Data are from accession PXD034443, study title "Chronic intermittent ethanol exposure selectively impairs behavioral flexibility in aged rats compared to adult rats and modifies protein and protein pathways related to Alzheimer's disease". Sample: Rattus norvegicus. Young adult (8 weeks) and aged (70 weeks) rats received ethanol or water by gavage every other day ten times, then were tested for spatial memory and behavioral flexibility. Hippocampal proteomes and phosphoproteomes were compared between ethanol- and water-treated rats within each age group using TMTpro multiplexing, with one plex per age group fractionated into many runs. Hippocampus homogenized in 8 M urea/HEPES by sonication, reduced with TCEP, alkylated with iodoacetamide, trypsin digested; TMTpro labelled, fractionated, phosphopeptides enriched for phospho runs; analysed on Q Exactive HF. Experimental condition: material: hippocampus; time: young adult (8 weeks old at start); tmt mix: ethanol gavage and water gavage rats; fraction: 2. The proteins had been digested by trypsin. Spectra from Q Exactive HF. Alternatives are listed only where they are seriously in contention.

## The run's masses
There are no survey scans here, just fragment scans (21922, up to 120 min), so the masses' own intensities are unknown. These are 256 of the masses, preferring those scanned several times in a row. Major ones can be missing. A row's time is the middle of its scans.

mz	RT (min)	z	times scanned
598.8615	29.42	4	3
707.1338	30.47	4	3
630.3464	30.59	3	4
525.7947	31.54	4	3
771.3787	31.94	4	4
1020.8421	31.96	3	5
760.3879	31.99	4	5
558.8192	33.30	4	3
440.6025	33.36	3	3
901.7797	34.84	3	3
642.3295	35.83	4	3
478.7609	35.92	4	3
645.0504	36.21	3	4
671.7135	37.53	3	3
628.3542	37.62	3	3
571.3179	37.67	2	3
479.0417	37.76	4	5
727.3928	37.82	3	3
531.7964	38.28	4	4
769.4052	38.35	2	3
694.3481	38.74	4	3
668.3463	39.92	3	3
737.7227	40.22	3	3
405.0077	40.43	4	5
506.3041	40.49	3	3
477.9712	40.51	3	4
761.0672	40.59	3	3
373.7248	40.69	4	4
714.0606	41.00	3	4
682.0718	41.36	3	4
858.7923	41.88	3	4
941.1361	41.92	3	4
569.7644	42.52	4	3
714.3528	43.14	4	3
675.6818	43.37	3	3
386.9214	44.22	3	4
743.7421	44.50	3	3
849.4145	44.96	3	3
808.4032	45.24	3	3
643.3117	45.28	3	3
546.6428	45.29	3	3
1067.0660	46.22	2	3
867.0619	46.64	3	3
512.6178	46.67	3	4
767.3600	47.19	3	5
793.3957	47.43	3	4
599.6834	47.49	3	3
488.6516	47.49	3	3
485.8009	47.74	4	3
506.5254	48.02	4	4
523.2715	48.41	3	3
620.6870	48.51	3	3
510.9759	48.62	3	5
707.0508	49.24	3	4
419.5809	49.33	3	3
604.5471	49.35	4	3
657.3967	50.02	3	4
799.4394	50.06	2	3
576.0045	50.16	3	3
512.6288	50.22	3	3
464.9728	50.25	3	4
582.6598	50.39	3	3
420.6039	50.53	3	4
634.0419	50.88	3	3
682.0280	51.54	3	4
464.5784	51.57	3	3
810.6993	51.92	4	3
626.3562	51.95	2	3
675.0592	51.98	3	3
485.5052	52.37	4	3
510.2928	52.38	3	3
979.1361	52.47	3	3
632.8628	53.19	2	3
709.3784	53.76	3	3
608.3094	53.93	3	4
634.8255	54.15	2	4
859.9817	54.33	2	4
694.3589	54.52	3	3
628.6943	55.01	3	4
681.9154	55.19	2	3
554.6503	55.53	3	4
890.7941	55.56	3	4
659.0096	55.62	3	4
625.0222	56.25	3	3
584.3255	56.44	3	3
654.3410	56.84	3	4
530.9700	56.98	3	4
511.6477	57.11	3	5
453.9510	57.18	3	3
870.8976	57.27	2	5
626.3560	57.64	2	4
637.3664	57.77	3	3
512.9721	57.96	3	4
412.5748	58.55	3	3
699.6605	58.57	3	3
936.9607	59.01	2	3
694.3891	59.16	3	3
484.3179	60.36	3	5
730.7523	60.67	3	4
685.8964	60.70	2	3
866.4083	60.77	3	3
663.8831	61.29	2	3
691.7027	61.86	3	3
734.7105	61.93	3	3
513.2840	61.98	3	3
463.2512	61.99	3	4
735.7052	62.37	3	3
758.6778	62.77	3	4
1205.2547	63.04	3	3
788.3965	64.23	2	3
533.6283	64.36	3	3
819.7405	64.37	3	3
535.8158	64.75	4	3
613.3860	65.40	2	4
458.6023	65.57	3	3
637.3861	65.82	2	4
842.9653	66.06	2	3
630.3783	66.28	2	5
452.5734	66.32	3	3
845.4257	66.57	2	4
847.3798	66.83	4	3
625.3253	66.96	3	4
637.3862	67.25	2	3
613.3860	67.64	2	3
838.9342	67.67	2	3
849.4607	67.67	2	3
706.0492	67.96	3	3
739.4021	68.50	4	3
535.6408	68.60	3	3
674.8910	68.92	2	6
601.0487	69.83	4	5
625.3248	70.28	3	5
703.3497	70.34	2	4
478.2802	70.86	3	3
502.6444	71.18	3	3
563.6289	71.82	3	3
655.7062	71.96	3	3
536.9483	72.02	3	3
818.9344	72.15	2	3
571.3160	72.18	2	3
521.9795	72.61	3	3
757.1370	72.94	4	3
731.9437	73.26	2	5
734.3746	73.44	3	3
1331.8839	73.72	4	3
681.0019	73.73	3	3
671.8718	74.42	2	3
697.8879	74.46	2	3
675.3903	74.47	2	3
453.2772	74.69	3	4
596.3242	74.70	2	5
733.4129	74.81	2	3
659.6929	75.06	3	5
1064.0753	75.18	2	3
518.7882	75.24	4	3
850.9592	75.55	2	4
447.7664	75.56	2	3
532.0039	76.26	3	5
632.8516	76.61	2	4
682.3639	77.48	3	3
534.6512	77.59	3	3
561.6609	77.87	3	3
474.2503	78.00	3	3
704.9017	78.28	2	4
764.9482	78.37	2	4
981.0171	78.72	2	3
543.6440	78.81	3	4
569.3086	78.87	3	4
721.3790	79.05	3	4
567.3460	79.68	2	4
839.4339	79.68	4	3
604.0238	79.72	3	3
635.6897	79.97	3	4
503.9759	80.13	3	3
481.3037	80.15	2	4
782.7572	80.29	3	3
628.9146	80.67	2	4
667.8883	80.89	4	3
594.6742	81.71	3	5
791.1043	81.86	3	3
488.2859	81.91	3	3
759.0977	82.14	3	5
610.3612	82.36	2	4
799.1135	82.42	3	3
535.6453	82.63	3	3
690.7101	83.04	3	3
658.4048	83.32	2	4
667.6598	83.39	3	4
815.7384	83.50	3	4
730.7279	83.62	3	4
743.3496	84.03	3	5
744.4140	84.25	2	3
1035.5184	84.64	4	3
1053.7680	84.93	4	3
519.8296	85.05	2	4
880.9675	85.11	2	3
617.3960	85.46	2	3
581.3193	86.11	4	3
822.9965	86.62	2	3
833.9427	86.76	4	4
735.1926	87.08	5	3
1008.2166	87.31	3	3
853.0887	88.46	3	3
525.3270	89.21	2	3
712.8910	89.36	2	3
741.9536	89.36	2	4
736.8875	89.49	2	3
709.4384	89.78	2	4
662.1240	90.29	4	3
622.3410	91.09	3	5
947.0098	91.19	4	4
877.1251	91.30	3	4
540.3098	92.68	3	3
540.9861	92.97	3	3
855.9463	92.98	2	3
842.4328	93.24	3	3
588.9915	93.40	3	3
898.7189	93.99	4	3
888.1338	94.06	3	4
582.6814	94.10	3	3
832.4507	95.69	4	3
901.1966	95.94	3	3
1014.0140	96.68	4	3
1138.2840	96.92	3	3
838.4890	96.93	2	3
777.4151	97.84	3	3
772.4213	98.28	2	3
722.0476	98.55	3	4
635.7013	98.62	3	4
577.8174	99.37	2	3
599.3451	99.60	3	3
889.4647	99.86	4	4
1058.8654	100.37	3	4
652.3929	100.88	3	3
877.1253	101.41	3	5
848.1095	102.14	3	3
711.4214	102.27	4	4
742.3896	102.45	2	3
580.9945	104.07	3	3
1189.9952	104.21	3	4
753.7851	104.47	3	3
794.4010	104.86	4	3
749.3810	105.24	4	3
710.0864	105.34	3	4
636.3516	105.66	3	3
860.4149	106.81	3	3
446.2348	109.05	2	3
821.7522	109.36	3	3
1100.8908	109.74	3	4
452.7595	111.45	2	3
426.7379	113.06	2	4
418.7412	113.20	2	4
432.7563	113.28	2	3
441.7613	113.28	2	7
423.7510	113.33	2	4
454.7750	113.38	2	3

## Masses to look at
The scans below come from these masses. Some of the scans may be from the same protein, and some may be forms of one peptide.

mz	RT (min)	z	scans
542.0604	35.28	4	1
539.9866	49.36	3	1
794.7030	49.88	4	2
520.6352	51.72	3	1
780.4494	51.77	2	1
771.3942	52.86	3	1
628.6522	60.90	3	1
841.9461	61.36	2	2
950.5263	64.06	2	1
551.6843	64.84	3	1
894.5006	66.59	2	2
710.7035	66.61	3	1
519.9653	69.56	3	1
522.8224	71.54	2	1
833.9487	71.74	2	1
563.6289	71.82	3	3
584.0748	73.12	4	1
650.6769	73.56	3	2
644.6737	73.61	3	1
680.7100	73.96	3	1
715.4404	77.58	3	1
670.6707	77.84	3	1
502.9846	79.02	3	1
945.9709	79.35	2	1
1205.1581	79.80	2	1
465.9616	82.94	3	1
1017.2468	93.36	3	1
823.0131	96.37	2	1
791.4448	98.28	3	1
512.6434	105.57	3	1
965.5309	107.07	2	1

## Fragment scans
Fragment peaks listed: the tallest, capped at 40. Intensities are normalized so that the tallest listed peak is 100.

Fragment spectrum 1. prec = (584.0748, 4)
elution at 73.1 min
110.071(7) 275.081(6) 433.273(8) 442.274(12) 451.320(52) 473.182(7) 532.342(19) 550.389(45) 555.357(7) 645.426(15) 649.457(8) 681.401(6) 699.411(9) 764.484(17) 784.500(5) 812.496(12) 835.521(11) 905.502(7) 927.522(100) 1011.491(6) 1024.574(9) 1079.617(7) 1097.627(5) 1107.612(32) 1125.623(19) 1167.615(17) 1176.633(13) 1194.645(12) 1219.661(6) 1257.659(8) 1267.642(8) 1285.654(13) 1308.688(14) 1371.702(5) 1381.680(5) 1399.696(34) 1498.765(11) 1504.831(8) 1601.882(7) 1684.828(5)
Peak identities: [(451.320, "y1+"), (550.389, "y2+"), (649.457, "y3+"), (764.484, "y4+"), (835.521, "y5+"), (442.274, "b1+"), (555.357, "b2+"), (699.411, "b4+"), (812.496, "b5+"), (927.522, "b6+"), (1024.574, "b7+"), (1125.623, "b8+"), (1285.654, "b9+"), (1399.696, "b10+"), (1498.765, "b11+"), (1684.828, "b13+"), (681.401, "b4-H2O+"), (1107.612, "b8-H2O+"), (1267.642, "b9-H2O+"), (1381.680, "b10-H2O+"), (784.500, "a5+"), (1097.627, "a8+"), (1257.659, "a9+"), (1371.702, "a10+"), (275.081, "int. C[Carbamidomethyl]N"), (473.182, "int. PTC[Carbamidomethyl]N"), (110.071, "Imm-H")]
Candidate: [TMTpro]-HIGSIDPTC[Carbamidomethyl]NVADVVK[TMTpro]
Estimated confidence: 99%

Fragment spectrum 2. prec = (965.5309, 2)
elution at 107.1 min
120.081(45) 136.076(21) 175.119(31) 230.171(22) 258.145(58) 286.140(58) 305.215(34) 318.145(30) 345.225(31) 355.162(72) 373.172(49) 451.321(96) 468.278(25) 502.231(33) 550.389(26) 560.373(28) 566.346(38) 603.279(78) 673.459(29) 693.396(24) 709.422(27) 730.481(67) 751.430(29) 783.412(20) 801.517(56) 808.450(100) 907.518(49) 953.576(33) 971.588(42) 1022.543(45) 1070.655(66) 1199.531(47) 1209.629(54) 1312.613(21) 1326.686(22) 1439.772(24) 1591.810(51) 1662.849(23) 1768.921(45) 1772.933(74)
Peak identities: [(175.119, "y1+"), (783.412, "y6+"), (1326.686, "y11+"), (1439.772, "y12+"), (120.081, "Imm-F"), (136.076, "Imm-Y"), (305.215, "whole tag")]
Candidate: [TMTpro]-WLFGELPLNYFAR
Estimated confidence: 90%

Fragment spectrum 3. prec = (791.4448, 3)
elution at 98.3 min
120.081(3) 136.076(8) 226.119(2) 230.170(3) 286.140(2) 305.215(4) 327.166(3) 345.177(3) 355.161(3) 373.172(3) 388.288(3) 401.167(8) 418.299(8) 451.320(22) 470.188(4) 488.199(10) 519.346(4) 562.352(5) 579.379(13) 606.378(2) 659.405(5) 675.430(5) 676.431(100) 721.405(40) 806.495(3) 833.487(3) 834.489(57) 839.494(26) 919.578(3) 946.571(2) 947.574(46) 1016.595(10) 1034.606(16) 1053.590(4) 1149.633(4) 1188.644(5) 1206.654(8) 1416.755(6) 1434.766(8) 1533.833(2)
Peak identities: [(451.320, "y1+"), (579.379, "y2+"), (676.431, "y3+"), (839.494, "y4+"), (1053.590, "y6+"), (418.299, "b1+"), (519.346, "b2+"), (606.378, "b3+"), (721.405, "b4+"), (834.489, "b5+"), (947.574, "b6+"), (1034.606, "b7+"), (1149.633, "b8+"), (1206.654, "b9+"), (1434.766, "b11+"), (1533.833, "b12+"), (562.352, "y2-NH3+"), (659.405, "y3-NH3+"), (1016.595, "b7-H2O+"), (1188.644, "b9-H2O+"), (1416.755, "b11-H2O+"), (806.495, "a5+"), (919.578, "a6+"), (226.119, "int. PQ"), (286.140, "int. N[Deamidated]GI"), (373.172, "int. LSN[Deamidated]G"), (401.167, "int. N[Deamidated]GID"), (136.076, "Imm-Y"), (305.215, "whole tag")]
Candidate: [TMTpro]-ITSDLLSN[Deamidated]GIDVYPQK[TMTpro]
Estimated confidence: 99%

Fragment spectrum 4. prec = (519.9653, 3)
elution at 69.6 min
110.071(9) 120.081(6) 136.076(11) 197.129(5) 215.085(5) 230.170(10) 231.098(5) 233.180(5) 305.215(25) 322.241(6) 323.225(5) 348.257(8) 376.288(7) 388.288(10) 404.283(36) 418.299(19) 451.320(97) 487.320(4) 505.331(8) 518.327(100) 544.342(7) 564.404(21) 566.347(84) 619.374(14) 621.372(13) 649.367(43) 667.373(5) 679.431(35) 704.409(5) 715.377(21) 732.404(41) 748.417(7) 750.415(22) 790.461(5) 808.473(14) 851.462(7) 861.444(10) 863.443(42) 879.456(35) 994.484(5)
Peak identities: [(451.320, "y1+"), (566.347, "y2+"), (679.431, "y3+"), (808.473, "y4+"), (404.283, "b1+"), (518.327, "b2+"), (649.367, "b3+"), (750.415, "b4+"), (879.456, "b5+"), (790.461, "y4-H2O+"), (732.404, "b4-H2O+"), (861.444, "b5-H2O+"), (376.288, "a1+"), (621.372, "a3+"), (851.462, "a5+"), (231.098, "int. TE"), (305.215, "whole tag")]
Candidate: [TMTpro]-VNMTELDK[TMTpro]
Estimated confidence: 99%

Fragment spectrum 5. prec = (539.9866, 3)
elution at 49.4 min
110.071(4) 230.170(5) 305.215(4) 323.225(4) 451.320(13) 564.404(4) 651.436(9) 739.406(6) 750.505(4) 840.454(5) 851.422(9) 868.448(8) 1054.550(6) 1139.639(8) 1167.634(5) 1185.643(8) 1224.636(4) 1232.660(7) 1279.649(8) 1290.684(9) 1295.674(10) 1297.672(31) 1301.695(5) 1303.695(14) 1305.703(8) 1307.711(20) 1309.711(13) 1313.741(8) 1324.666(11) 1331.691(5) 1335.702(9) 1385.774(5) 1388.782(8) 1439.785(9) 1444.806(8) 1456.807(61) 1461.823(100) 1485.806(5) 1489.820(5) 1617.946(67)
Peak identities: [(451.320, "y1+"), (564.404, "y2+"), (651.436, "y3+"), (750.505, "y4+"), (739.406, "b3+"), (868.448, "b4+"), (1054.550, "b6+"), (1167.634, "b7+"), (851.422, "b4-NH3+"), (840.454, "a4+"), (1139.639, "a7+"), (1617.946, "p+"), (305.215, "whole tag")]
Candidate: [TMTpro]-YRDEVSLK[TMTpro]
Estimated confidence: 90%

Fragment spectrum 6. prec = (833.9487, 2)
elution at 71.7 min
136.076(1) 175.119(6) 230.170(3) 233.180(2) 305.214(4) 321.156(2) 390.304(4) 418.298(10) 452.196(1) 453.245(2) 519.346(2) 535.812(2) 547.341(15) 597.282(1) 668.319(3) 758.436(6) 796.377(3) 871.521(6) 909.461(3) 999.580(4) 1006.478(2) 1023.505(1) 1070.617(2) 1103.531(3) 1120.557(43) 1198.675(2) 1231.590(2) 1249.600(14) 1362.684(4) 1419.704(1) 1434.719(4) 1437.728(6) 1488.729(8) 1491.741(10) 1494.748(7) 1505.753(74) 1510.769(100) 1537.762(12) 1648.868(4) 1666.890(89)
Peak identities: [(175.119, "y1+"), (597.282, "y4+"), (668.319, "y5+"), (796.377, "y6+"), (909.461, "y7+"), (1023.505, "y8+"), (1120.557, "y9+"), (1249.600, "y10+"), (418.298, "b1+"), (547.341, "b2+"), (758.436, "b4+"), (871.521, "b5+"), (999.580, "b6+"), (1070.617, "b7+"), (1198.675, "b8+"), (321.156, "y2-NH3+"), (452.196, "y3-NH3+"), (1006.478, "y8-NH3+"), (1103.531, "y9-NH3+"), (1231.590, "y10-H2O+"), (390.304, "a1+"), (519.346, "a2+"), (1666.890, "p+"), (453.245, "int. PNLQ"), (136.076, "Imm-Y"), (305.214, "whole tag")]
Candidate: [TMTpro]-LEPNLQAQMYR
Estimated confidence: 99%

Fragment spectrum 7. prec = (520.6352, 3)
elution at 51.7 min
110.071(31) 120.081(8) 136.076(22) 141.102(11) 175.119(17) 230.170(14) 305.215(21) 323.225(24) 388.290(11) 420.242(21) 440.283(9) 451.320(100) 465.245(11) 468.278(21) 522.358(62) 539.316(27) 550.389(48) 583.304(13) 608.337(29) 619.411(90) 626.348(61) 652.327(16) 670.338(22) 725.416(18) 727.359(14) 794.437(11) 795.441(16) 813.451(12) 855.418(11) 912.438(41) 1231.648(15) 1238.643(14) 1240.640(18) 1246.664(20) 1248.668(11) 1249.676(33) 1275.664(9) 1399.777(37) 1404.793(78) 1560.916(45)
Peak identities: [(451.320, "y1+"), (522.358, "y2+"), (619.411, "y3+"), (468.278, "b1+"), (539.316, "b2+"), (626.348, "b3+"), (725.416, "b4+"), (608.337, "b3-H2O+"), (794.437, "b5-H2O+"), (440.283, "a1+"), (136.076, "Imm-Y"), (305.215, "whole tag")]
Candidate: [TMTpro]-YASVSEPAK[TMTpro]
Estimated confidence: 99%

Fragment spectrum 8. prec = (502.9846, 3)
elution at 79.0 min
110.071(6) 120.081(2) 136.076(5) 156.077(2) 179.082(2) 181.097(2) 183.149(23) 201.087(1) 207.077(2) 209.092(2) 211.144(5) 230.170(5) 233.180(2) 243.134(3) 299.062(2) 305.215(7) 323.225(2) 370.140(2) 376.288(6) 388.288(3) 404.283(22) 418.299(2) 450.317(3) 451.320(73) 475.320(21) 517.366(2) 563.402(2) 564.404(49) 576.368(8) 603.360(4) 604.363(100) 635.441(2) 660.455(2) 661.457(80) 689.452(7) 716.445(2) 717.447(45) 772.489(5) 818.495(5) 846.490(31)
Peak identities: [(451.320, "y1+"), (564.404, "y2+"), (661.457, "y3+"), (404.283, "b1+"), (475.320, "b2+"), (604.363, "b3+"), (717.447, "b4+"), (846.490, "b5+"), (772.489, "y4-H2O+"), (376.288, "a1+"), (576.368, "a3+"), (689.452, "a4+"), (818.495, "a5+"), (183.149, "int. PL-CO"), (201.087, "int. AE"), (211.144, "int. PL"), (243.134, "int. EL"), (305.215, "whole tag")]
Candidate: [TMTpro]-VAELEPLK[TMTpro]
Estimated confidence: 99%

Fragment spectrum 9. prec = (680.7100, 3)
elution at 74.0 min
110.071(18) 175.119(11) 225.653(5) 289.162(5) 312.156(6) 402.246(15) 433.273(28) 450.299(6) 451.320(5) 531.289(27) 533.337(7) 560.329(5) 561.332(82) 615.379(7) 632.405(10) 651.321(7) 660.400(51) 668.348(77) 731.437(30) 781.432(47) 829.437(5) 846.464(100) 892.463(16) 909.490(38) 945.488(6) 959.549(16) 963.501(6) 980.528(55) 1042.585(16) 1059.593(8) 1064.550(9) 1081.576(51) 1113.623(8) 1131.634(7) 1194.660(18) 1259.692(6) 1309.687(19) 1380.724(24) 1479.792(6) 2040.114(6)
Peak identities: [(175.119, "y1+"), (289.162, "y2+"), (402.246, "y3+"), (531.289, "y4+"), (668.348, "y5+"), (781.432, "y6+"), (909.490, "y7+"), (980.528, "y8+"), (1081.576, "y9+"), (1194.660, "y10+"), (1309.687, "y11+"), (1380.724, "y12+"), (1479.792, "y13+"), (433.273, "b1+"), (561.332, "b2+"), (660.400, "b3+"), (731.437, "b4+"), (846.464, "b5+"), (959.549, "b6+"), (1131.634, "b8+"), (1259.692, "b9+"), (651.321, "y5-NH3+"), (892.463, "y7-NH3+"), (963.501, "y8-NH3+"), (1064.550, "y9-NH3+"), (829.437, "b5-NH3+"), (1042.585, "b7-H2O+"), (1113.623, "b8-H2O+"), (533.337, "a2+"), (632.405, "a3+"), (2040.114, "p+"), (110.071, "Imm-H")]
Candidate: [TMTpro]-QQVADLTAQLHELNR
Estimated confidence: 99%

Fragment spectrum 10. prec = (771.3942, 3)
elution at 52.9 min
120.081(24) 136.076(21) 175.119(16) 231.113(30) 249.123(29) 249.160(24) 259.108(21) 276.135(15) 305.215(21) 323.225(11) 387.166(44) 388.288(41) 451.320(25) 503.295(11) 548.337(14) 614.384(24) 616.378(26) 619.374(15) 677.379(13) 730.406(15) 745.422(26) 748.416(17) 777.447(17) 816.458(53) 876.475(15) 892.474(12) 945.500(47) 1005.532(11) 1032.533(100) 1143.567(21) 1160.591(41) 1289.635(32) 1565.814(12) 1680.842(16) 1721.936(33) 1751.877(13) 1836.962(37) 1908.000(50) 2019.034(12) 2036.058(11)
Peak identities: [(175.119, "y1+"), (503.295, "y4+"), (616.378, "y5+"), (745.422, "y6+"), (816.458, "y7+"), (945.500, "y8+"), (1032.533, "y9+"), (1160.591, "y10+"), (1289.635, "y11+"), (1721.936, "y12+"), (1836.962, "y13+"), (1908.000, "y14+"), (2036.058, "y15+"), (1143.567, "y10-NH3+"), (2019.034, "y15-NH3+"), (259.108, "b2-H2O+"), (387.166, "b3-H2O+"), (1005.532, "b6-H2O+"), (249.123, "a2+"), (276.135, "int. FQ"), (548.337, "int. DK[TMTpro]"), (619.374, "int. ADK[TMTpro]"), (677.379, "int. DK[TMTpro]E"), (748.416, "int. ADK[TMTpro]E"), (777.447, "int. K[TMTpro]EQS"), (120.081, "Imm-F"), (305.215, "whole tag")]
Candidate: EFQADK[TMTpro]EQSEAELQTVR
Estimated confidence: 99%

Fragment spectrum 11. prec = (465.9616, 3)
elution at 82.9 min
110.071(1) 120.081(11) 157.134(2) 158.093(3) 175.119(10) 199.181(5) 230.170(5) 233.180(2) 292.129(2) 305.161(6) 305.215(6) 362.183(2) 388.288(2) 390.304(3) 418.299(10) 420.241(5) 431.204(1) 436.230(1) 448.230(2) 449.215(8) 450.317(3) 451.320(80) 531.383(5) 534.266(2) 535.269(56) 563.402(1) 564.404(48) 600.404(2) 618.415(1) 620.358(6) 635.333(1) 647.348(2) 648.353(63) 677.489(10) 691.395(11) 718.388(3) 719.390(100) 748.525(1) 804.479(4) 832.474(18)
Peak identities: [(451.320, "y1+"), (564.404, "y2+"), (677.489, "y3+"), (748.525, "y4+"), (420.241, "b1+"), (535.269, "b2+"), (648.353, "b3+"), (719.390, "b4+"), (832.474, "b5+"), (620.358, "a3+"), (691.395, "a4+"), (804.479, "a5+"), (305.215, "whole tag")]
Candidate: [TMTpro]-DDIALLK[TMTpro]
Estimated confidence: 65%
Runners-up: [TMTpro]-DDLALLK[TMTpro], 30%

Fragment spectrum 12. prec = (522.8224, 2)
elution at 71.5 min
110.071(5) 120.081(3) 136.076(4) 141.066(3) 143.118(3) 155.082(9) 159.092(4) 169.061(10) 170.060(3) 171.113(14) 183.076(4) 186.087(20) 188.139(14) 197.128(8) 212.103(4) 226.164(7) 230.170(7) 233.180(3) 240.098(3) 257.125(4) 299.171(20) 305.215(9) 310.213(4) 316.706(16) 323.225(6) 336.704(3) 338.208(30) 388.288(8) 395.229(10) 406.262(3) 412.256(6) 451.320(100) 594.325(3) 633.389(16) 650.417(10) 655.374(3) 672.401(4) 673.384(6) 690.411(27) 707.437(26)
Peak identities: [(451.320, "y1+"), (171.113, "b2+"), (299.171, "b3+"), (594.325, "b6+"), (143.118, "a2+"), (305.215, "whole tag")]
Candidate: GLQPPTK[TMTpro]
Estimated confidence: 80%
Runners-up: anything else, 20%

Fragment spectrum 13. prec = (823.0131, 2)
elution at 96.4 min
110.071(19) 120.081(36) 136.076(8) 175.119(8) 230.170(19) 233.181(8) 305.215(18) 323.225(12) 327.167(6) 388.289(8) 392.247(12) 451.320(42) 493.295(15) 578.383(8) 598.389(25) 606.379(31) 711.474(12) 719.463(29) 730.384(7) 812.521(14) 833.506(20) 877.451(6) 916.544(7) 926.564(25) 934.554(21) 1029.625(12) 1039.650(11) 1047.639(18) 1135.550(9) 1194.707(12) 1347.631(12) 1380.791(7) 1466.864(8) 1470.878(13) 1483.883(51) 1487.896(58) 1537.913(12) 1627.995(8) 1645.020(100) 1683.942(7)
Peak identities: [(451.320, "y1+"), (598.389, "y2+"), (711.474, "y3+"), (812.521, "y4+"), (926.564, "y5+"), (1039.650, "y6+"), (392.247, "b1+"), (493.295, "b2+"), (606.379, "b3+"), (719.463, "b4+"), (833.506, "b5+"), (934.554, "b6+"), (1047.639, "b7+"), (1194.707, "b8+"), (916.544, "b6-H2O+"), (1029.625, "b7-H2O+"), (578.383, "a3+"), (1645.020, "p+"), (120.081, "Imm-F"), (305.215, "whole tag")]
Candidate: [TMTpro]-STLINTLFK[TMTpro]
Estimated confidence: 99%

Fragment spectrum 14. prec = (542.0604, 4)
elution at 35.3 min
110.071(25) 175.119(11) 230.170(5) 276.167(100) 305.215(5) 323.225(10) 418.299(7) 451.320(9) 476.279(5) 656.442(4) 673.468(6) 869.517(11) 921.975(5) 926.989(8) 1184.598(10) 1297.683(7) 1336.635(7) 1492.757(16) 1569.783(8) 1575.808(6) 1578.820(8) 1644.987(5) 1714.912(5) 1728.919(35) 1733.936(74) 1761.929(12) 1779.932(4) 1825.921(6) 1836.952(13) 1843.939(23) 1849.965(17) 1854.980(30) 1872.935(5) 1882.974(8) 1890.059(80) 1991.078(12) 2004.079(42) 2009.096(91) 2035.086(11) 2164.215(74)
Peak identities: [(175.119, "y1+"), (276.167, "y2+"), (1492.757, "y11+"), (418.299, "b1+"), (673.468, "b3+"), (1890.059, "b12+"), (656.442, "b3-NH3+"), (305.215, "whole tag")]
Candidate: [TMTpro]-IVRPGAEGK[TMTpro]EEDTR
Estimated confidence: 90%
Probable second peptide in the scan: [TMTpro]-GNIETNHNLPPSHK[TMTpro], charge 4, m/z 542.30; its peaks: y1+ 451.320, b2+ 476.279, y5+ 869.517, b8+ 1184.598, b9+ 1297.683, b12+ 1578.820

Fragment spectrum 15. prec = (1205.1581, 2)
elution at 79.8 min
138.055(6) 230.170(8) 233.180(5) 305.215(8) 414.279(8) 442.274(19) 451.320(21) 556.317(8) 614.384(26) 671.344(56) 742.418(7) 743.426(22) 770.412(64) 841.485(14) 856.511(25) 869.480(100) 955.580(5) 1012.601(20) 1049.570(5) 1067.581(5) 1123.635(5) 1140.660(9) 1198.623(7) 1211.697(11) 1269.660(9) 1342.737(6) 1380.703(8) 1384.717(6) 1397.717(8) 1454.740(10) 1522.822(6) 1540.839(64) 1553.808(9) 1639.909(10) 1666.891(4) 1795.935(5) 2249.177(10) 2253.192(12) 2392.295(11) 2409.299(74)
Peak identities: [(451.320, "y1+"), (614.384, "y2+"), (743.426, "y3+"), (856.511, "y4+"), (955.580, "y5+"), (1012.601, "y6+"), (1140.660, "y7+"), (1211.697, "y8+"), (1342.737, "y9+"), (1540.839, "y11+"), (1639.909, "y12+"), (442.274, "b1+"), (556.317, "b2+"), (671.344, "b3+"), (770.412, "b4+"), (869.480, "b5+"), (1067.581, "b7+"), (1198.623, "b8+"), (1269.660, "b9+"), (1397.717, "b10+"), (1454.740, "b11+"), (1553.808, "b12+"), (1666.891, "b13+"), (1795.935, "b14+"), (1123.635, "y7-NH3+"), (1522.822, "y11-H2O+"), (1049.570, "b7-H2O+"), (1380.703, "b10-NH3+"), (414.279, "a1+"), (742.418, "a4+"), (841.485, "a5+"), (2409.299, "p+"), (305.215, "whole tag")]
Candidate: [TMTpro]-HNDVVPTMAQGVIEYK[TMTpro]
Estimated confidence: 60%
Runners-up: [TMTpro]-HNDVVPTMAQGVLEYK[TMTpro], 40%

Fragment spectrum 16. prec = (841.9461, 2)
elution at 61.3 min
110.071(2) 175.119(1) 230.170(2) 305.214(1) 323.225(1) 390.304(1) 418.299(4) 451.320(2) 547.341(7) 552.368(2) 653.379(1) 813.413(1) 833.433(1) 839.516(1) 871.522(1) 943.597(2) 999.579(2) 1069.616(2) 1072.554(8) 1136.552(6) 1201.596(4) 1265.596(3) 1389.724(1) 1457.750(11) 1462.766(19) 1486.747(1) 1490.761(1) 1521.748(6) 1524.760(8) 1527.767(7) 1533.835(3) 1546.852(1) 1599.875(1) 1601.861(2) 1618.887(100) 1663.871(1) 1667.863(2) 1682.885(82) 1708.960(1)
Against scan 6, this peptide measures about 15.99 Da heavier. The peaks in common include scan 6's b1+, b2+, b5+, b6+ and y1+. Moved by the same mass: that scan's y9+ to 1136.552, y10+ to 1265.596.
Peak identities: [(175.119, "y1+"), (1136.552, "y9+"), (1265.596, "y10+"), (418.299, "b1+"), (547.341, "b2+"), (871.522, "b5+"), (999.579, "b6+"), (1072.554, "y9-CH4SO+"), (1201.596, "y10-CH4SO+"), (1490.761, "b10-H2O+"), (390.304, "a1+"), (833.433, "p-NH3++"), (1682.885, "p+"), (305.214, "whole tag")]
Candidate: [TMTpro]-LEPNLQAQM[Oxidation]YR
Estimated confidence: 90%

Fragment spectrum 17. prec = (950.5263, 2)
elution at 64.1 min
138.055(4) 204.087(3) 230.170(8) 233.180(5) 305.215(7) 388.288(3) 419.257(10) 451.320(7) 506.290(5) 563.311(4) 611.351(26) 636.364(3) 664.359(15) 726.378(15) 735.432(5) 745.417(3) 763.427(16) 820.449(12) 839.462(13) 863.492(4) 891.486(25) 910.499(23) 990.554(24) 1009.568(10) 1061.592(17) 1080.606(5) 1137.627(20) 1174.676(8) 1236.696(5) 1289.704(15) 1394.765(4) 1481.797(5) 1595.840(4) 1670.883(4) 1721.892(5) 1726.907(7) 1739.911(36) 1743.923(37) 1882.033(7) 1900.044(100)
Peak identities: [(451.320, "y1+"), (611.351, "y2+"), (726.378, "y3+"), (839.462, "y4+"), (910.499, "y5+"), (1009.568, "y6+"), (1080.606, "y7+"), (1137.627, "y8+"), (1236.696, "y9+"), (1394.765, "y11+"), (1481.797, "y12+"), (419.257, "b1+"), (506.290, "b2+"), (563.311, "b3+"), (664.359, "b4+"), (763.427, "b5+"), (820.449, "b6+"), (891.486, "b7+"), (990.554, "b8+"), (1061.592, "b9+"), (1174.676, "b10+"), (1289.704, "b11+"), (745.417, "b5-H2O+"), (636.364, "a4+"), (735.432, "a5+"), (863.492, "a7+"), (1900.044, "p+"), (305.215, "whole tag")]
Candidate: [TMTpro]-NSGTVGAVALDC[Carbamidomethyl]K[TMTpro]
Estimated confidence: 99%

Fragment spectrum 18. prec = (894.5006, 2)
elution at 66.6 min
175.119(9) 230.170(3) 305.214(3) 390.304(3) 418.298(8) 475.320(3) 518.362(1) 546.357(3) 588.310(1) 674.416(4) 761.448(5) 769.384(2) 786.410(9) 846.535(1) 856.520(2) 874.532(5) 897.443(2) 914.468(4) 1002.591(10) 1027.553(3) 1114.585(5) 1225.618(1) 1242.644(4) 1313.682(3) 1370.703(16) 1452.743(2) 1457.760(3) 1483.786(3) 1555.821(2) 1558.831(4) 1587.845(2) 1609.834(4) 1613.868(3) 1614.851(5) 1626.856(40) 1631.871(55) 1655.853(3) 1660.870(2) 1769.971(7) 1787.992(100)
Peak identities: [(175.119, "y1+"), (588.310, "y5+"), (786.410, "y7+"), (914.468, "y8+"), (1027.553, "y9+"), (1114.585, "y10+"), (1242.644, "y11+"), (1313.682, "y12+"), (1370.703, "y13+"), (418.298, "b1+"), (475.320, "b2+"), (546.357, "b3+"), (674.416, "b4+"), (761.448, "b5+"), (874.532, "b6+"), (1002.591, "b7+"), (1613.868, "b13+"), (769.384, "y7-NH3+"), (897.443, "y8-NH3+"), (1225.618, "y11-NH3+"), (856.520, "b6-H2O+"), (390.304, "a1+"), (518.362, "a3+"), (846.535, "a6+"), (1787.992, "p+"), (305.214, "whole tag")]
Candidate: [TMTpro]-LGAQSIQPTANLDR
Estimated confidence: 99%

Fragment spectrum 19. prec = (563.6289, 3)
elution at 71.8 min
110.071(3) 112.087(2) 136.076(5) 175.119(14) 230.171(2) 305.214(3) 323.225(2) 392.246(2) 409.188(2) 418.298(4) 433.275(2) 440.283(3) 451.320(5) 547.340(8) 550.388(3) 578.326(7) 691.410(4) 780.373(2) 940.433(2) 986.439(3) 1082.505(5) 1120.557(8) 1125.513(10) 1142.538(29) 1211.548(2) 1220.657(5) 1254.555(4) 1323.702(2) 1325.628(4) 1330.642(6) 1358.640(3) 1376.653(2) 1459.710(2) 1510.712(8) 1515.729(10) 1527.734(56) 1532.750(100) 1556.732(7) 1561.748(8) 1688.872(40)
Peak identities: [(175.119, "y1+"), (1120.557, "y9+"), (418.298, "b1+"), (1220.657, "b8+"), (1254.555, "y10-NH3+"), (1688.872, "p+"), (112.087, "Imm-R-NH3"), (136.076, "Imm-Y"), (305.214, "whole tag")]
Candidate: [TMTpro]-LEPNLQAQMYR with a sodium ion in place of a proton (+21.982 Da); the site is not settled
Estimated confidence: 35%
Runners-up: anything else, 65%

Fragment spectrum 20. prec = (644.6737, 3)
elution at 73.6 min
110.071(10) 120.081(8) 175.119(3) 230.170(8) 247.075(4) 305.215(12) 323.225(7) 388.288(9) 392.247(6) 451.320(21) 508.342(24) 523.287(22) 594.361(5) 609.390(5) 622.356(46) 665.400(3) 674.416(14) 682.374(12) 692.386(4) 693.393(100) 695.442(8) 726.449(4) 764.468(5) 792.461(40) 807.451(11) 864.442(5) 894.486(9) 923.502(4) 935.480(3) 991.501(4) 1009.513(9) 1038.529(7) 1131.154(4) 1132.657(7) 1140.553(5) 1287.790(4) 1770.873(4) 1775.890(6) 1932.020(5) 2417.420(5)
Peak identities: [(451.320, "y1+"), (508.342, "y2+"), (609.390, "y3+"), (807.451, "y5+"), (894.486, "y6+"), (1009.513, "y7+"), (1140.553, "y8+"), (392.247, "b1+"), (523.287, "b2+"), (622.356, "b3+"), (693.393, "b4+"), (792.461, "b5+"), (923.502, "b6+"), (1038.529, "b7+"), (674.416, "y4-H2O+"), (991.501, "y7-H2O+"), (594.361, "a3+"), (665.400, "a4+"), (764.468, "a5+"), (1932.020, "p+"), (247.075, "int. MD"), (305.215, "whole tag")]
Candidate: [TMTpro]-SMVAVMDSDT[Dehydrated]TGK[TMTpro]
Estimated confidence: 80%
Runners-up: [TMTpro]-SMVAVMDSD[Dehydrated]TTGK[TMTpro], 5%; anything else, 15%

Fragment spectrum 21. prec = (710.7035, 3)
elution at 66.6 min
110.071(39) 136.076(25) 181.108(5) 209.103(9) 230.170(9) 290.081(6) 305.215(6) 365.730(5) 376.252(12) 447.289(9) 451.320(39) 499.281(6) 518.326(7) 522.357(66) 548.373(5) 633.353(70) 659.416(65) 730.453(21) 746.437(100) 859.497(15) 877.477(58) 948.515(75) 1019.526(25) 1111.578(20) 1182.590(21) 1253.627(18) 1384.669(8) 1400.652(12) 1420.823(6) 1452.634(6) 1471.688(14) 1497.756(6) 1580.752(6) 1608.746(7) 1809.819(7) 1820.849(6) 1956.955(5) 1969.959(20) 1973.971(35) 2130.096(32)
Peak identities: [(451.320, "y1+"), (522.357, "y2+"), (659.416, "y3+"), (730.453, "y4+"), (365.730, "y4++"), (859.497, "y5+"), (1019.526, "y6+"), (1182.590, "y7+"), (1253.627, "y8+"), (1384.669, "y9+"), (1497.756, "y10+"), (376.252, "b1+"), (447.289, "b2+"), (518.326, "b3+"), (633.353, "b4+"), (746.437, "b5+"), (877.477, "b6+"), (948.515, "b7+"), (1111.578, "b8+"), (1400.652, "b10+"), (1471.688, "b11+"), (1608.746, "b12+"), (1580.752, "a12+"), (2130.096, "p+"), (181.108, "int. AH-CO"), (209.103, "int. AH"), (290.081, "int. C[Carbamidomethyl]E"), (110.071, "Imm-H"), (136.076, "Imm-Y"), (305.215, "whole tag")]
Candidate: [TMTpro]-AAADLMAYC[Carbamidomethyl]EAHAK[TMTpro]
Estimated confidence: 99%

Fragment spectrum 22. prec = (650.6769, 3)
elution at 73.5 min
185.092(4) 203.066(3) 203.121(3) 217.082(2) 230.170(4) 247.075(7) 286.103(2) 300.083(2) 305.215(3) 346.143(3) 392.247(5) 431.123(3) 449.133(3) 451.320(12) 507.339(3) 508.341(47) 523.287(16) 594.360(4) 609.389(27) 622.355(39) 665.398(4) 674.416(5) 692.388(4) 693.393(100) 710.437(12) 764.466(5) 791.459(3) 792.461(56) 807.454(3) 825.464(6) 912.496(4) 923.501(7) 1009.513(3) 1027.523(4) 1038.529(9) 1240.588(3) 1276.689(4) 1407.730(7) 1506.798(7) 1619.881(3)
Peak identities: [(451.320, "y1+"), (508.341, "y2+"), (609.389, "y3+"), (710.437, "y4+"), (825.464, "y5+"), (912.496, "y6+"), (1027.523, "y7+"), (392.247, "b1+"), (523.287, "b2+"), (622.355, "b3+"), (693.393, "b4+"), (792.461, "b5+"), (923.501, "b6+"), (1038.529, "b7+"), (1240.588, "b9+"), (807.454, "y5-H2O+"), (1009.513, "y7-H2O+"), (594.360, "a3+"), (665.398, "a4+"), (764.466, "a5+"), (203.066, "int. DS"), (217.082, "int. DT"), (247.075, "int. MD"), (346.143, "int. VMD"), (449.133, "int. MDSD"), (305.215, "whole tag")]
Candidate: [TMTpro]-SMVAVMDSDTTGK[TMTpro]
Estimated confidence: 99%

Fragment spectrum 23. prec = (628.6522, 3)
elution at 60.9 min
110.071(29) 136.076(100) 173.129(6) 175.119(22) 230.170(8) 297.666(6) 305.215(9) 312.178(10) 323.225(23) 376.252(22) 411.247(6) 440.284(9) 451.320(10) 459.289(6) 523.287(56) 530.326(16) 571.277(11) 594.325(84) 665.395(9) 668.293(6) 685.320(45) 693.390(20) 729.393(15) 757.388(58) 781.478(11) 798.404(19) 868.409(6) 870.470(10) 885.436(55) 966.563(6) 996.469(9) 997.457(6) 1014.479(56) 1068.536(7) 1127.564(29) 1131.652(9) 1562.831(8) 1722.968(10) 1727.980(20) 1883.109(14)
Peak identities: [(175.119, "y1+"), (312.178, "y2+"), (411.247, "y3+"), (571.277, "y4+"), (685.320, "y5+"), (798.404, "y6+"), (885.436, "y7+"), (1014.479, "y8+"), (1127.564, "y9+"), (376.252, "b1+"), (523.287, "b2+"), (594.325, "b3+"), (757.388, "b4+"), (870.470, "b5+"), (668.293, "y5-NH3+"), (868.409, "y7-NH3+"), (996.469, "y8-H2O+"), (997.457, "y8-NH3+"), (459.289, "b2-CH4SO+"), (530.326, "b3-CH4SO+"), (693.390, "b4-CH4SO+"), (1068.536, "b7-H2O+"), (729.393, "a4+"), (110.071, "Imm-H"), (136.076, "Imm-Y"), (305.215, "whole tag")]
Candidate: [TMTpro]-AM[Oxidation]AYLESINC[Carbamidomethyl]VHR
Estimated confidence: 99%

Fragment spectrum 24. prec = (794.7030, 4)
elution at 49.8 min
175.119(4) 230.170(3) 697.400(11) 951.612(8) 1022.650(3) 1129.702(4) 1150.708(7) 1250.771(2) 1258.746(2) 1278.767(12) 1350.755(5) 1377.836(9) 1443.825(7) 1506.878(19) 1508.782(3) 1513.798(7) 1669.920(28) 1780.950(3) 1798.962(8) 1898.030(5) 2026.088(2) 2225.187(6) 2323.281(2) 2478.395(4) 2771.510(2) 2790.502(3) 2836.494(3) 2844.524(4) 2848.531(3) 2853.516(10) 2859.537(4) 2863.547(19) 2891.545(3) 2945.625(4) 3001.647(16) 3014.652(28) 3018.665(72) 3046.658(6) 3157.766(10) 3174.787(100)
Peak identities: [(175.119, "y1+"), (697.400, "y7+"), (1129.702, "y8+"), (1258.746, "y9+"), (1443.825, "y11+"), (1669.920, "y13+"), (1798.962, "y14+"), (1898.030, "y15+"), (2026.088, "y16+"), (2225.187, "y18+"), (951.612, "b3+"), (1022.650, "b4+"), (1150.708, "b5+"), (1278.767, "b6+"), (1377.836, "b7+"), (1506.878, "b8+"), (1780.950, "y14-H2O+"), (1250.771, "a6+")]
Candidate: [TMTpro]-VK[TMTpro]DAQQVEPEGQEK[TMTpro]PSPAAVR
Estimated confidence: 99%

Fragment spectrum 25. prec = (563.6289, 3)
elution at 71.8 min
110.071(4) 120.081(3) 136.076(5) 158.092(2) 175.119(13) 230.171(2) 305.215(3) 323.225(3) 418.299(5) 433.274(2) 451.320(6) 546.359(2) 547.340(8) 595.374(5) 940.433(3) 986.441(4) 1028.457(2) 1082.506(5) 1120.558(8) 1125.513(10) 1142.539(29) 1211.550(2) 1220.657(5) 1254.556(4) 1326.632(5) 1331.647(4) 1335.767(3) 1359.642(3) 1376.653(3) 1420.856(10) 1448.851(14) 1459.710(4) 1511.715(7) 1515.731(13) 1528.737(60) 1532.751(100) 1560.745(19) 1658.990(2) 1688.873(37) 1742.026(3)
Peak identities: [(175.119, "y1+"), (1120.558, "y9+"), (418.299, "b1+"), (1220.657, "b8+"), (158.092, "y1-NH3+"), (1254.556, "y10-NH3+"), (1688.873, "p+"), (136.076, "Imm-Y"), (305.215, "whole tag")]
Candidate: [TMTpro]-LEPNLQAQMYR and a sodium ion in place of a proton (+21.982 Da), position not fixed by the fragments
Estimated confidence: 40%
Runners-up: anything else, 60%

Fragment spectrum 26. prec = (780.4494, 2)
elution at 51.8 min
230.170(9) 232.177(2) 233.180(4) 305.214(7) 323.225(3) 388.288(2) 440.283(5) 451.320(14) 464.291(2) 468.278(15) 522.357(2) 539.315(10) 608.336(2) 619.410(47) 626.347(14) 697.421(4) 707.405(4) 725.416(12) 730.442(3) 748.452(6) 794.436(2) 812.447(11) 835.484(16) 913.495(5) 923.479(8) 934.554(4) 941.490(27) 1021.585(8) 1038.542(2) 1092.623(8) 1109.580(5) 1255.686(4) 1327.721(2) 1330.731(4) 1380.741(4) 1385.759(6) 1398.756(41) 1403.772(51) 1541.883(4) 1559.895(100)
The same neutral mass as scan 7, in a different charge state and at about the same time. Shared peaks include that scan's b1+, b2+, b3+, b4+, y1+, y2+ and y3+.
Peak identities: [(451.320, "y1+"), (522.357, "y2+"), (619.410, "y3+"), (748.452, "y4+"), (835.484, "y5+"), (934.554, "y6+"), (1021.585, "y7+"), (1092.623, "y8+"), (468.278, "b1+"), (539.315, "b2+"), (626.347, "b3+"), (725.416, "b4+"), (812.447, "b5+"), (941.490, "b6+"), (1038.542, "b7+"), (1109.580, "b8+"), (730.442, "y4-H2O+"), (608.336, "b3-H2O+"), (707.405, "b4-H2O+"), (794.436, "b5-H2O+"), (923.479, "b6-H2O+"), (440.283, "a1+"), (697.421, "a4+"), (913.495, "a6+"), (1559.895, "p+"), (305.214, "whole tag")]
Candidate: [TMTpro]-YASVSEPAK[TMTpro]
Estimated confidence: 99%

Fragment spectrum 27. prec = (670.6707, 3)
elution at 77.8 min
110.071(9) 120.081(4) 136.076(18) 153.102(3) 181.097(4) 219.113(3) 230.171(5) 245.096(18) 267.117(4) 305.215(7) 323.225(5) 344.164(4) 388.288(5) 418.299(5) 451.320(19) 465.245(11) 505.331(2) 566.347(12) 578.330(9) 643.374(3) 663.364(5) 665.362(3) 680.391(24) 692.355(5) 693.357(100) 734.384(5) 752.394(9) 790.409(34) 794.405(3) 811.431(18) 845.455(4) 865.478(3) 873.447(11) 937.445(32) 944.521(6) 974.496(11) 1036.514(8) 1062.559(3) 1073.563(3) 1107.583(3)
Peak identities: [(451.320, "y1+"), (566.347, "y2+"), (680.391, "y3+"), (811.431, "y4+"), (974.496, "y5+"), (1073.563, "y6+"), (465.245, "b1+"), (578.330, "b2+"), (693.357, "b3+"), (790.409, "b4+"), (937.445, "b5+"), (1036.514, "b6+"), (663.364, "y3-NH3+"), (794.405, "y4-NH3+"), (873.447, "b5-CH4SO+"), (665.362, "a3+"), (245.096, "int. PM[Oxidation]"), (344.164, "int. PM[Oxidation]V"), (136.076, "Imm-Y"), (305.215, "whole tag")]
Candidate: [TMTpro]-C[Carbamidomethyl]LDPM[Oxidation]VYMNDK[TMTpro]
Estimated confidence: 99%

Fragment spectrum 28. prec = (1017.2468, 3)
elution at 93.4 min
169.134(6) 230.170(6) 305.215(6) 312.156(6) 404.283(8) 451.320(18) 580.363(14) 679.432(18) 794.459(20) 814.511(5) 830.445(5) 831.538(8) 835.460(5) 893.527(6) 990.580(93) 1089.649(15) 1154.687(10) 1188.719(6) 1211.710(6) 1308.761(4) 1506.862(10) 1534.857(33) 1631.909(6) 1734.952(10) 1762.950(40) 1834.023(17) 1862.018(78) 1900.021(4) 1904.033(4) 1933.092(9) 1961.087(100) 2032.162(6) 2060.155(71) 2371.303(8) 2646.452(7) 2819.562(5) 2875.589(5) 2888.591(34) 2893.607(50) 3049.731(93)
Peak identities: [(451.320, "y1+"), (580.363, "y2+"), (679.432, "y3+"), (794.459, "y4+"), (893.527, "y5+"), (990.580, "y6+"), (1089.649, "y7+"), (1188.719, "y8+"), (2646.452, "y22+"), (404.283, "b1+"), (831.538, "b5+"), (1154.687, "b8+"), (1211.710, "b9+"), (1308.761, "b10+"), (1534.857, "b12+"), (1631.909, "b13+"), (1762.950, "b14+"), (1862.018, "b15+"), (1961.087, "b16+"), (2060.155, "b17+"), (2371.303, "b20+"), (814.511, "b5-NH3+"), (1506.862, "a12+"), (1734.952, "a14+"), (1834.023, "a15+"), (1933.092, "a16+"), (2032.162, "a17+"), (3049.731, "p+"), (312.156, "int. PVD"), (305.215, "whole tag")]
Candidate: [TMTpro]-VGTLRPPEGPPEPMVVVPVDVEK[TMTpro]
Estimated confidence: 99%

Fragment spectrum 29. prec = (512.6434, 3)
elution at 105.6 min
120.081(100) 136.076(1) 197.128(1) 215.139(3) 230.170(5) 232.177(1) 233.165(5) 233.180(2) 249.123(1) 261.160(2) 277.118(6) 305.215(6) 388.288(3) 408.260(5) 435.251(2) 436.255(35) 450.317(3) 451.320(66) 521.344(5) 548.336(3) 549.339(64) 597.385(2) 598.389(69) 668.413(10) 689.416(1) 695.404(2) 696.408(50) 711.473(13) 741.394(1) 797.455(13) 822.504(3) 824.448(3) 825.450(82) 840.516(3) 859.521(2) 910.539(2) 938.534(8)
Peak identities: [(451.320, "y1+"), (598.389, "y2+"), (711.473, "y3+"), (840.516, "y4+"), (436.255, "b1+"), (549.339, "b2+"), (696.408, "b3+"), (825.450, "b4+"), (938.534, "b5+"), (822.504, "y4-H2O+"), (408.260, "a1+"), (521.344, "a2+"), (668.413, "a3+"), (797.455, "a4+"), (910.539, "a5+"), (233.165, "int. LF-CO"), (249.123, "int. FE-CO"), (261.160, "int. LF"), (277.118, "int. FE"), (120.081, "Imm-F"), (305.215, "whole tag")]
Candidate: [TMTpro]-MLFELFK[TMTpro]
Estimated confidence: 99%

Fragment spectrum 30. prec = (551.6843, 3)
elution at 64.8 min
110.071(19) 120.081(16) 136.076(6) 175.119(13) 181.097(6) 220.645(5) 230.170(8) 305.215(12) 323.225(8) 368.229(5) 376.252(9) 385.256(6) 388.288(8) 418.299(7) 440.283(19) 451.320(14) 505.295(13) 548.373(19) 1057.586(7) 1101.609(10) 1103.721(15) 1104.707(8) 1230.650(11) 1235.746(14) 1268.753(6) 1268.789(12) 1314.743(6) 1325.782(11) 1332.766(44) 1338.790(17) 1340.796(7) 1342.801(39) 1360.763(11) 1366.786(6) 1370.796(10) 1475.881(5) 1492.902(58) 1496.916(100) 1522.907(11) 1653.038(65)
Peak identities: [(175.119, "y1+"), (385.256, "y3+"), (1104.707, "y7+"), (1235.746, "y8+"), (418.299, "b1+"), (1268.789, "b6+"), (368.229, "y3-NH3+"), (1653.038, "p+"), (305.215, "whole tag")]
Candidate: [TMTpro]-LMSTVK[TMTpro]PLR
Estimated confidence: 90%

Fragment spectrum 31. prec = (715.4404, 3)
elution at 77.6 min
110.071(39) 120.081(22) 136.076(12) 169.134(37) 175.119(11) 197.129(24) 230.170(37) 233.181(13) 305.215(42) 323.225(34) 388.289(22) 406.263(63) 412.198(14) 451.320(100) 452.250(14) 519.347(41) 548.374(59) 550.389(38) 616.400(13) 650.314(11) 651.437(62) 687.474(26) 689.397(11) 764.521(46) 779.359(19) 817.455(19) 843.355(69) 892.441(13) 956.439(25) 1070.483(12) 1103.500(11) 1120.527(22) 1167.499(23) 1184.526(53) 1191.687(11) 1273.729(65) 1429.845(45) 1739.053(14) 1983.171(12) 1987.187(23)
Peak identities: [(451.320, "y1+"), (548.374, "y2+"), (1739.053, "y9+"), (406.263, "b1+"), (689.397, "b3+"), (817.455, "b4+"), (412.198, "int. PWQ"), (120.081, "Imm-F"), (305.215, "whole tag")]
Candidate: [TMTpro]-TPWQVTFK[TMTpro]PK[TMTpro]
Estimated confidence: 99%

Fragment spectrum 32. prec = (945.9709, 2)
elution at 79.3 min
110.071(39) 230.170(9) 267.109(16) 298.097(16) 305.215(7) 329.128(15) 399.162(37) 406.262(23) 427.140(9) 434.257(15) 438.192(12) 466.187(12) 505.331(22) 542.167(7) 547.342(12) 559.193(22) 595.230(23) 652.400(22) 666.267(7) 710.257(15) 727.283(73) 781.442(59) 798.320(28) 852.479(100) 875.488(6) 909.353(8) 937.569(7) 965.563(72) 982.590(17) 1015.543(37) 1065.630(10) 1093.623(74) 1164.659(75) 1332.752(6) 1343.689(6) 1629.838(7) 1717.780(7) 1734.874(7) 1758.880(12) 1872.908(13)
Peak identities: [(399.162, "y3+"), (559.193, "y4+"), (727.283, "y6+"), (798.320, "y7+"), (406.262, "b1+"), (505.331, "b2+"), (652.400, "b3+"), (781.442, "b4+"), (852.479, "b5+"), (965.563, "b6+"), (1093.623, "b7+"), (1164.659, "b8+"), (1332.752, "b10+"), (1629.838, "b12+"), (1758.880, "b13+"), (542.167, "y4-NH3+"), (710.257, "y6-NH3+"), (909.353, "y8-NH3+"), (937.569, "a6+"), (1065.630, "a7+"), (267.109, "int. HE"), (298.097, "int. C[Carbamidomethyl]H"), (329.128, "int. PAC[Carbamidomethyl]"), (427.140, "int. C[Carbamidomethyl]HE"), (466.187, "int. PAC[Carbamidomethyl]H"), (595.230, "int. PAC[Carbamidomethyl]HE"), (110.071, "Imm-H"), (305.215, "whole tag")]
Candidate: [TMTpro]-TVFEALQAPAC[Carbamidomethyl]HEN
Estimated confidence: 99%

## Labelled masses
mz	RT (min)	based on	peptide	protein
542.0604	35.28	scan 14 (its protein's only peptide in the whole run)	[TMTpro]-IVRPGAEGK[TMTpro]EEDTR	Os9 (rests on one peptide)
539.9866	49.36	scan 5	[TMTpro]-YRDEVSLK[TMTpro]	Daam1
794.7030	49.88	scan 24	[TMTpro]-VK[TMTpro]DAQQVEPEGQEK[TMTpro]PSPAAVR	Prrc2c
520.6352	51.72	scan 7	[TMTpro]-YASVSEPAK[TMTpro]	Plaa
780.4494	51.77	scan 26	[TMTpro]-YASVSEPAK[TMTpro]	Plaa
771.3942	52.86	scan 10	EFQADK[TMTpro]EQSEAELQTVR	Calcoco1
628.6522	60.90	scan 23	[TMTpro]-AM[Oxidation]AYLESINC[Carbamidomethyl]VHR	Ptk2b
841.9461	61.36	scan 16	[TMTpro]-LEPNLQAQM[Oxidation]YR	Ap2a2
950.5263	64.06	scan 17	[TMTpro]-NSGTVGAVALDC[Carbamidomethyl]K[TMTpro]	Asrgl1
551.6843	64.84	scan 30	[TMTpro]-LMSTVK[TMTpro]PLR	Zc3h14
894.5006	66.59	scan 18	[TMTpro]-LGAQSIQPTANLDR	Ptk2b
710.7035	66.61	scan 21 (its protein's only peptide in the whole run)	[TMTpro]-AAADLMAYC[Carbamidomethyl]EAHAK[TMTpro]	Guanine nucleotide-binding protein subunit gamma (A0A9X9ZA26) (rests on one peptide)
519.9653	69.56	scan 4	[TMTpro]-VNMTELDK[TMTpro]	Daam1
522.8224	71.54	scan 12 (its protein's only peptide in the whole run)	GLQPPTK[TMTpro] (uncertain)	Prr36, if the peptide is right (rests on one peptide)
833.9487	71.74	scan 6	[TMTpro]-LEPNLQAQMYR	Ap2a2
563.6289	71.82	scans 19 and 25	[TMTpro]-LEPNLQAQMYR and a sodium ion in place of a proton (+21.982 Da), position not fixed by the fragments (only a guess)	Ap2a2, if the peptide is right
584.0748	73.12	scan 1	[TMTpro]-HIGSIDPTC[Carbamidomethyl]NVADVVK[TMTpro]	Pdk3
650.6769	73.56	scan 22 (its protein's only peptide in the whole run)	[TMTpro]-SMVAVMDSDTTGK[TMTpro]	Capns1 (rests on one peptide)
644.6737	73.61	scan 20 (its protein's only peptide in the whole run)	[TMTpro]-SMVAVMDSDT[Dehydrated]TGK[TMTpro] (site uncertain)	Capns1 (rests on one peptide)
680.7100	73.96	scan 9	[TMTpro]-QQVADLTAQLHELNR	Daam1
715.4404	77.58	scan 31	[TMTpro]-TPWQVTFK[TMTpro]PK[TMTpro]	Complement C2 (Q7TP05)
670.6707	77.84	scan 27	[TMTpro]-C[Carbamidomethyl]LDPM[Oxidation]VYMNDK[TMTpro]	Ptk2b
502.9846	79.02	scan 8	[TMTpro]-VAELEPLK[TMTpro]	Calcoco1
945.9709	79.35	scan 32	[TMTpro]-TVFEALQAPAC[Carbamidomethyl]HEN	Ap2a2
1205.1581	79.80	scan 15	[TMTpro]-HNDVVPTMAQGVIEYK[TMTpro] (I or L uncertain)	Pdk3
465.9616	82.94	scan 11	[TMTpro]-DDIALLK[TMTpro] (I or L uncertain)	Complement C2 (Q7TP05)
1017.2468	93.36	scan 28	[TMTpro]-VGTLRPPEGPPEPMVVVPVDVEK[TMTpro]	Ptk2b
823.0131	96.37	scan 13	[TMTpro]-STLINTLFK[TMTpro]	Septin9
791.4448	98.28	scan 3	[TMTpro]-ITSDLLSN[Deamidated]GIDVYPQK[TMTpro]	Septin9
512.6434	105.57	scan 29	[TMTpro]-MLFELFK[TMTpro]	Pdk3 (or a close relative)
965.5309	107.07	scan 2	[TMTpro]-WLFGELPLNYFAR	Tbc1d24

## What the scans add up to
- Scans 1, 15 and 29: 3 peptides of Protein-serine/threonine kinase (Pdk3, A6IPZ9). These scans cover residues 119-134, 183-198 and 244-250 of its 415 residues. 1 of the peptides could also come from a close relative.
- Scans 3 and 13: 2 peptides of Septin-9 (Septin9, Q9QZR6). These scans cover residues 292-300 and 441-456 of its 564 residues.
- Scans 4, 5 and 9: 3 peptides of Disheveled-associated activator of morphogenesis 1 (Daam1, A0A8I6GM04). These scans cover residues 271-278, 506-520 and 887-894 of its 1078 residues.
- Scans 6, 16 and 32: 2 peptides of AP-2 complex subunit alpha-2 (Ap2a2, P18484). These scans cover residues 481-494 and 906-916 of its 938 residues. Scans 19 and 25 may belong here too.
- Scans 8 and 10: 2 peptides of Calcium-binding and coiled-coil domain-containing protein 1 (Calcoco1, Q66HR5). These scans cover residues 274-290 and 335-342 of its 691 residues.
- Scans 11 and 31: 2 peptides of Complement C2 (Q7TP05). These scans cover residues 248-257 and 332-338 of its 1116 residues.
- Scans 18, 23, 27 and 28: 4 peptides of Protein-tyrosine kinase 2-beta (Ptk2b, P70600). These scans cover residues 13-35, 536-548, 828-838 and 862-875 of its 1009 residues.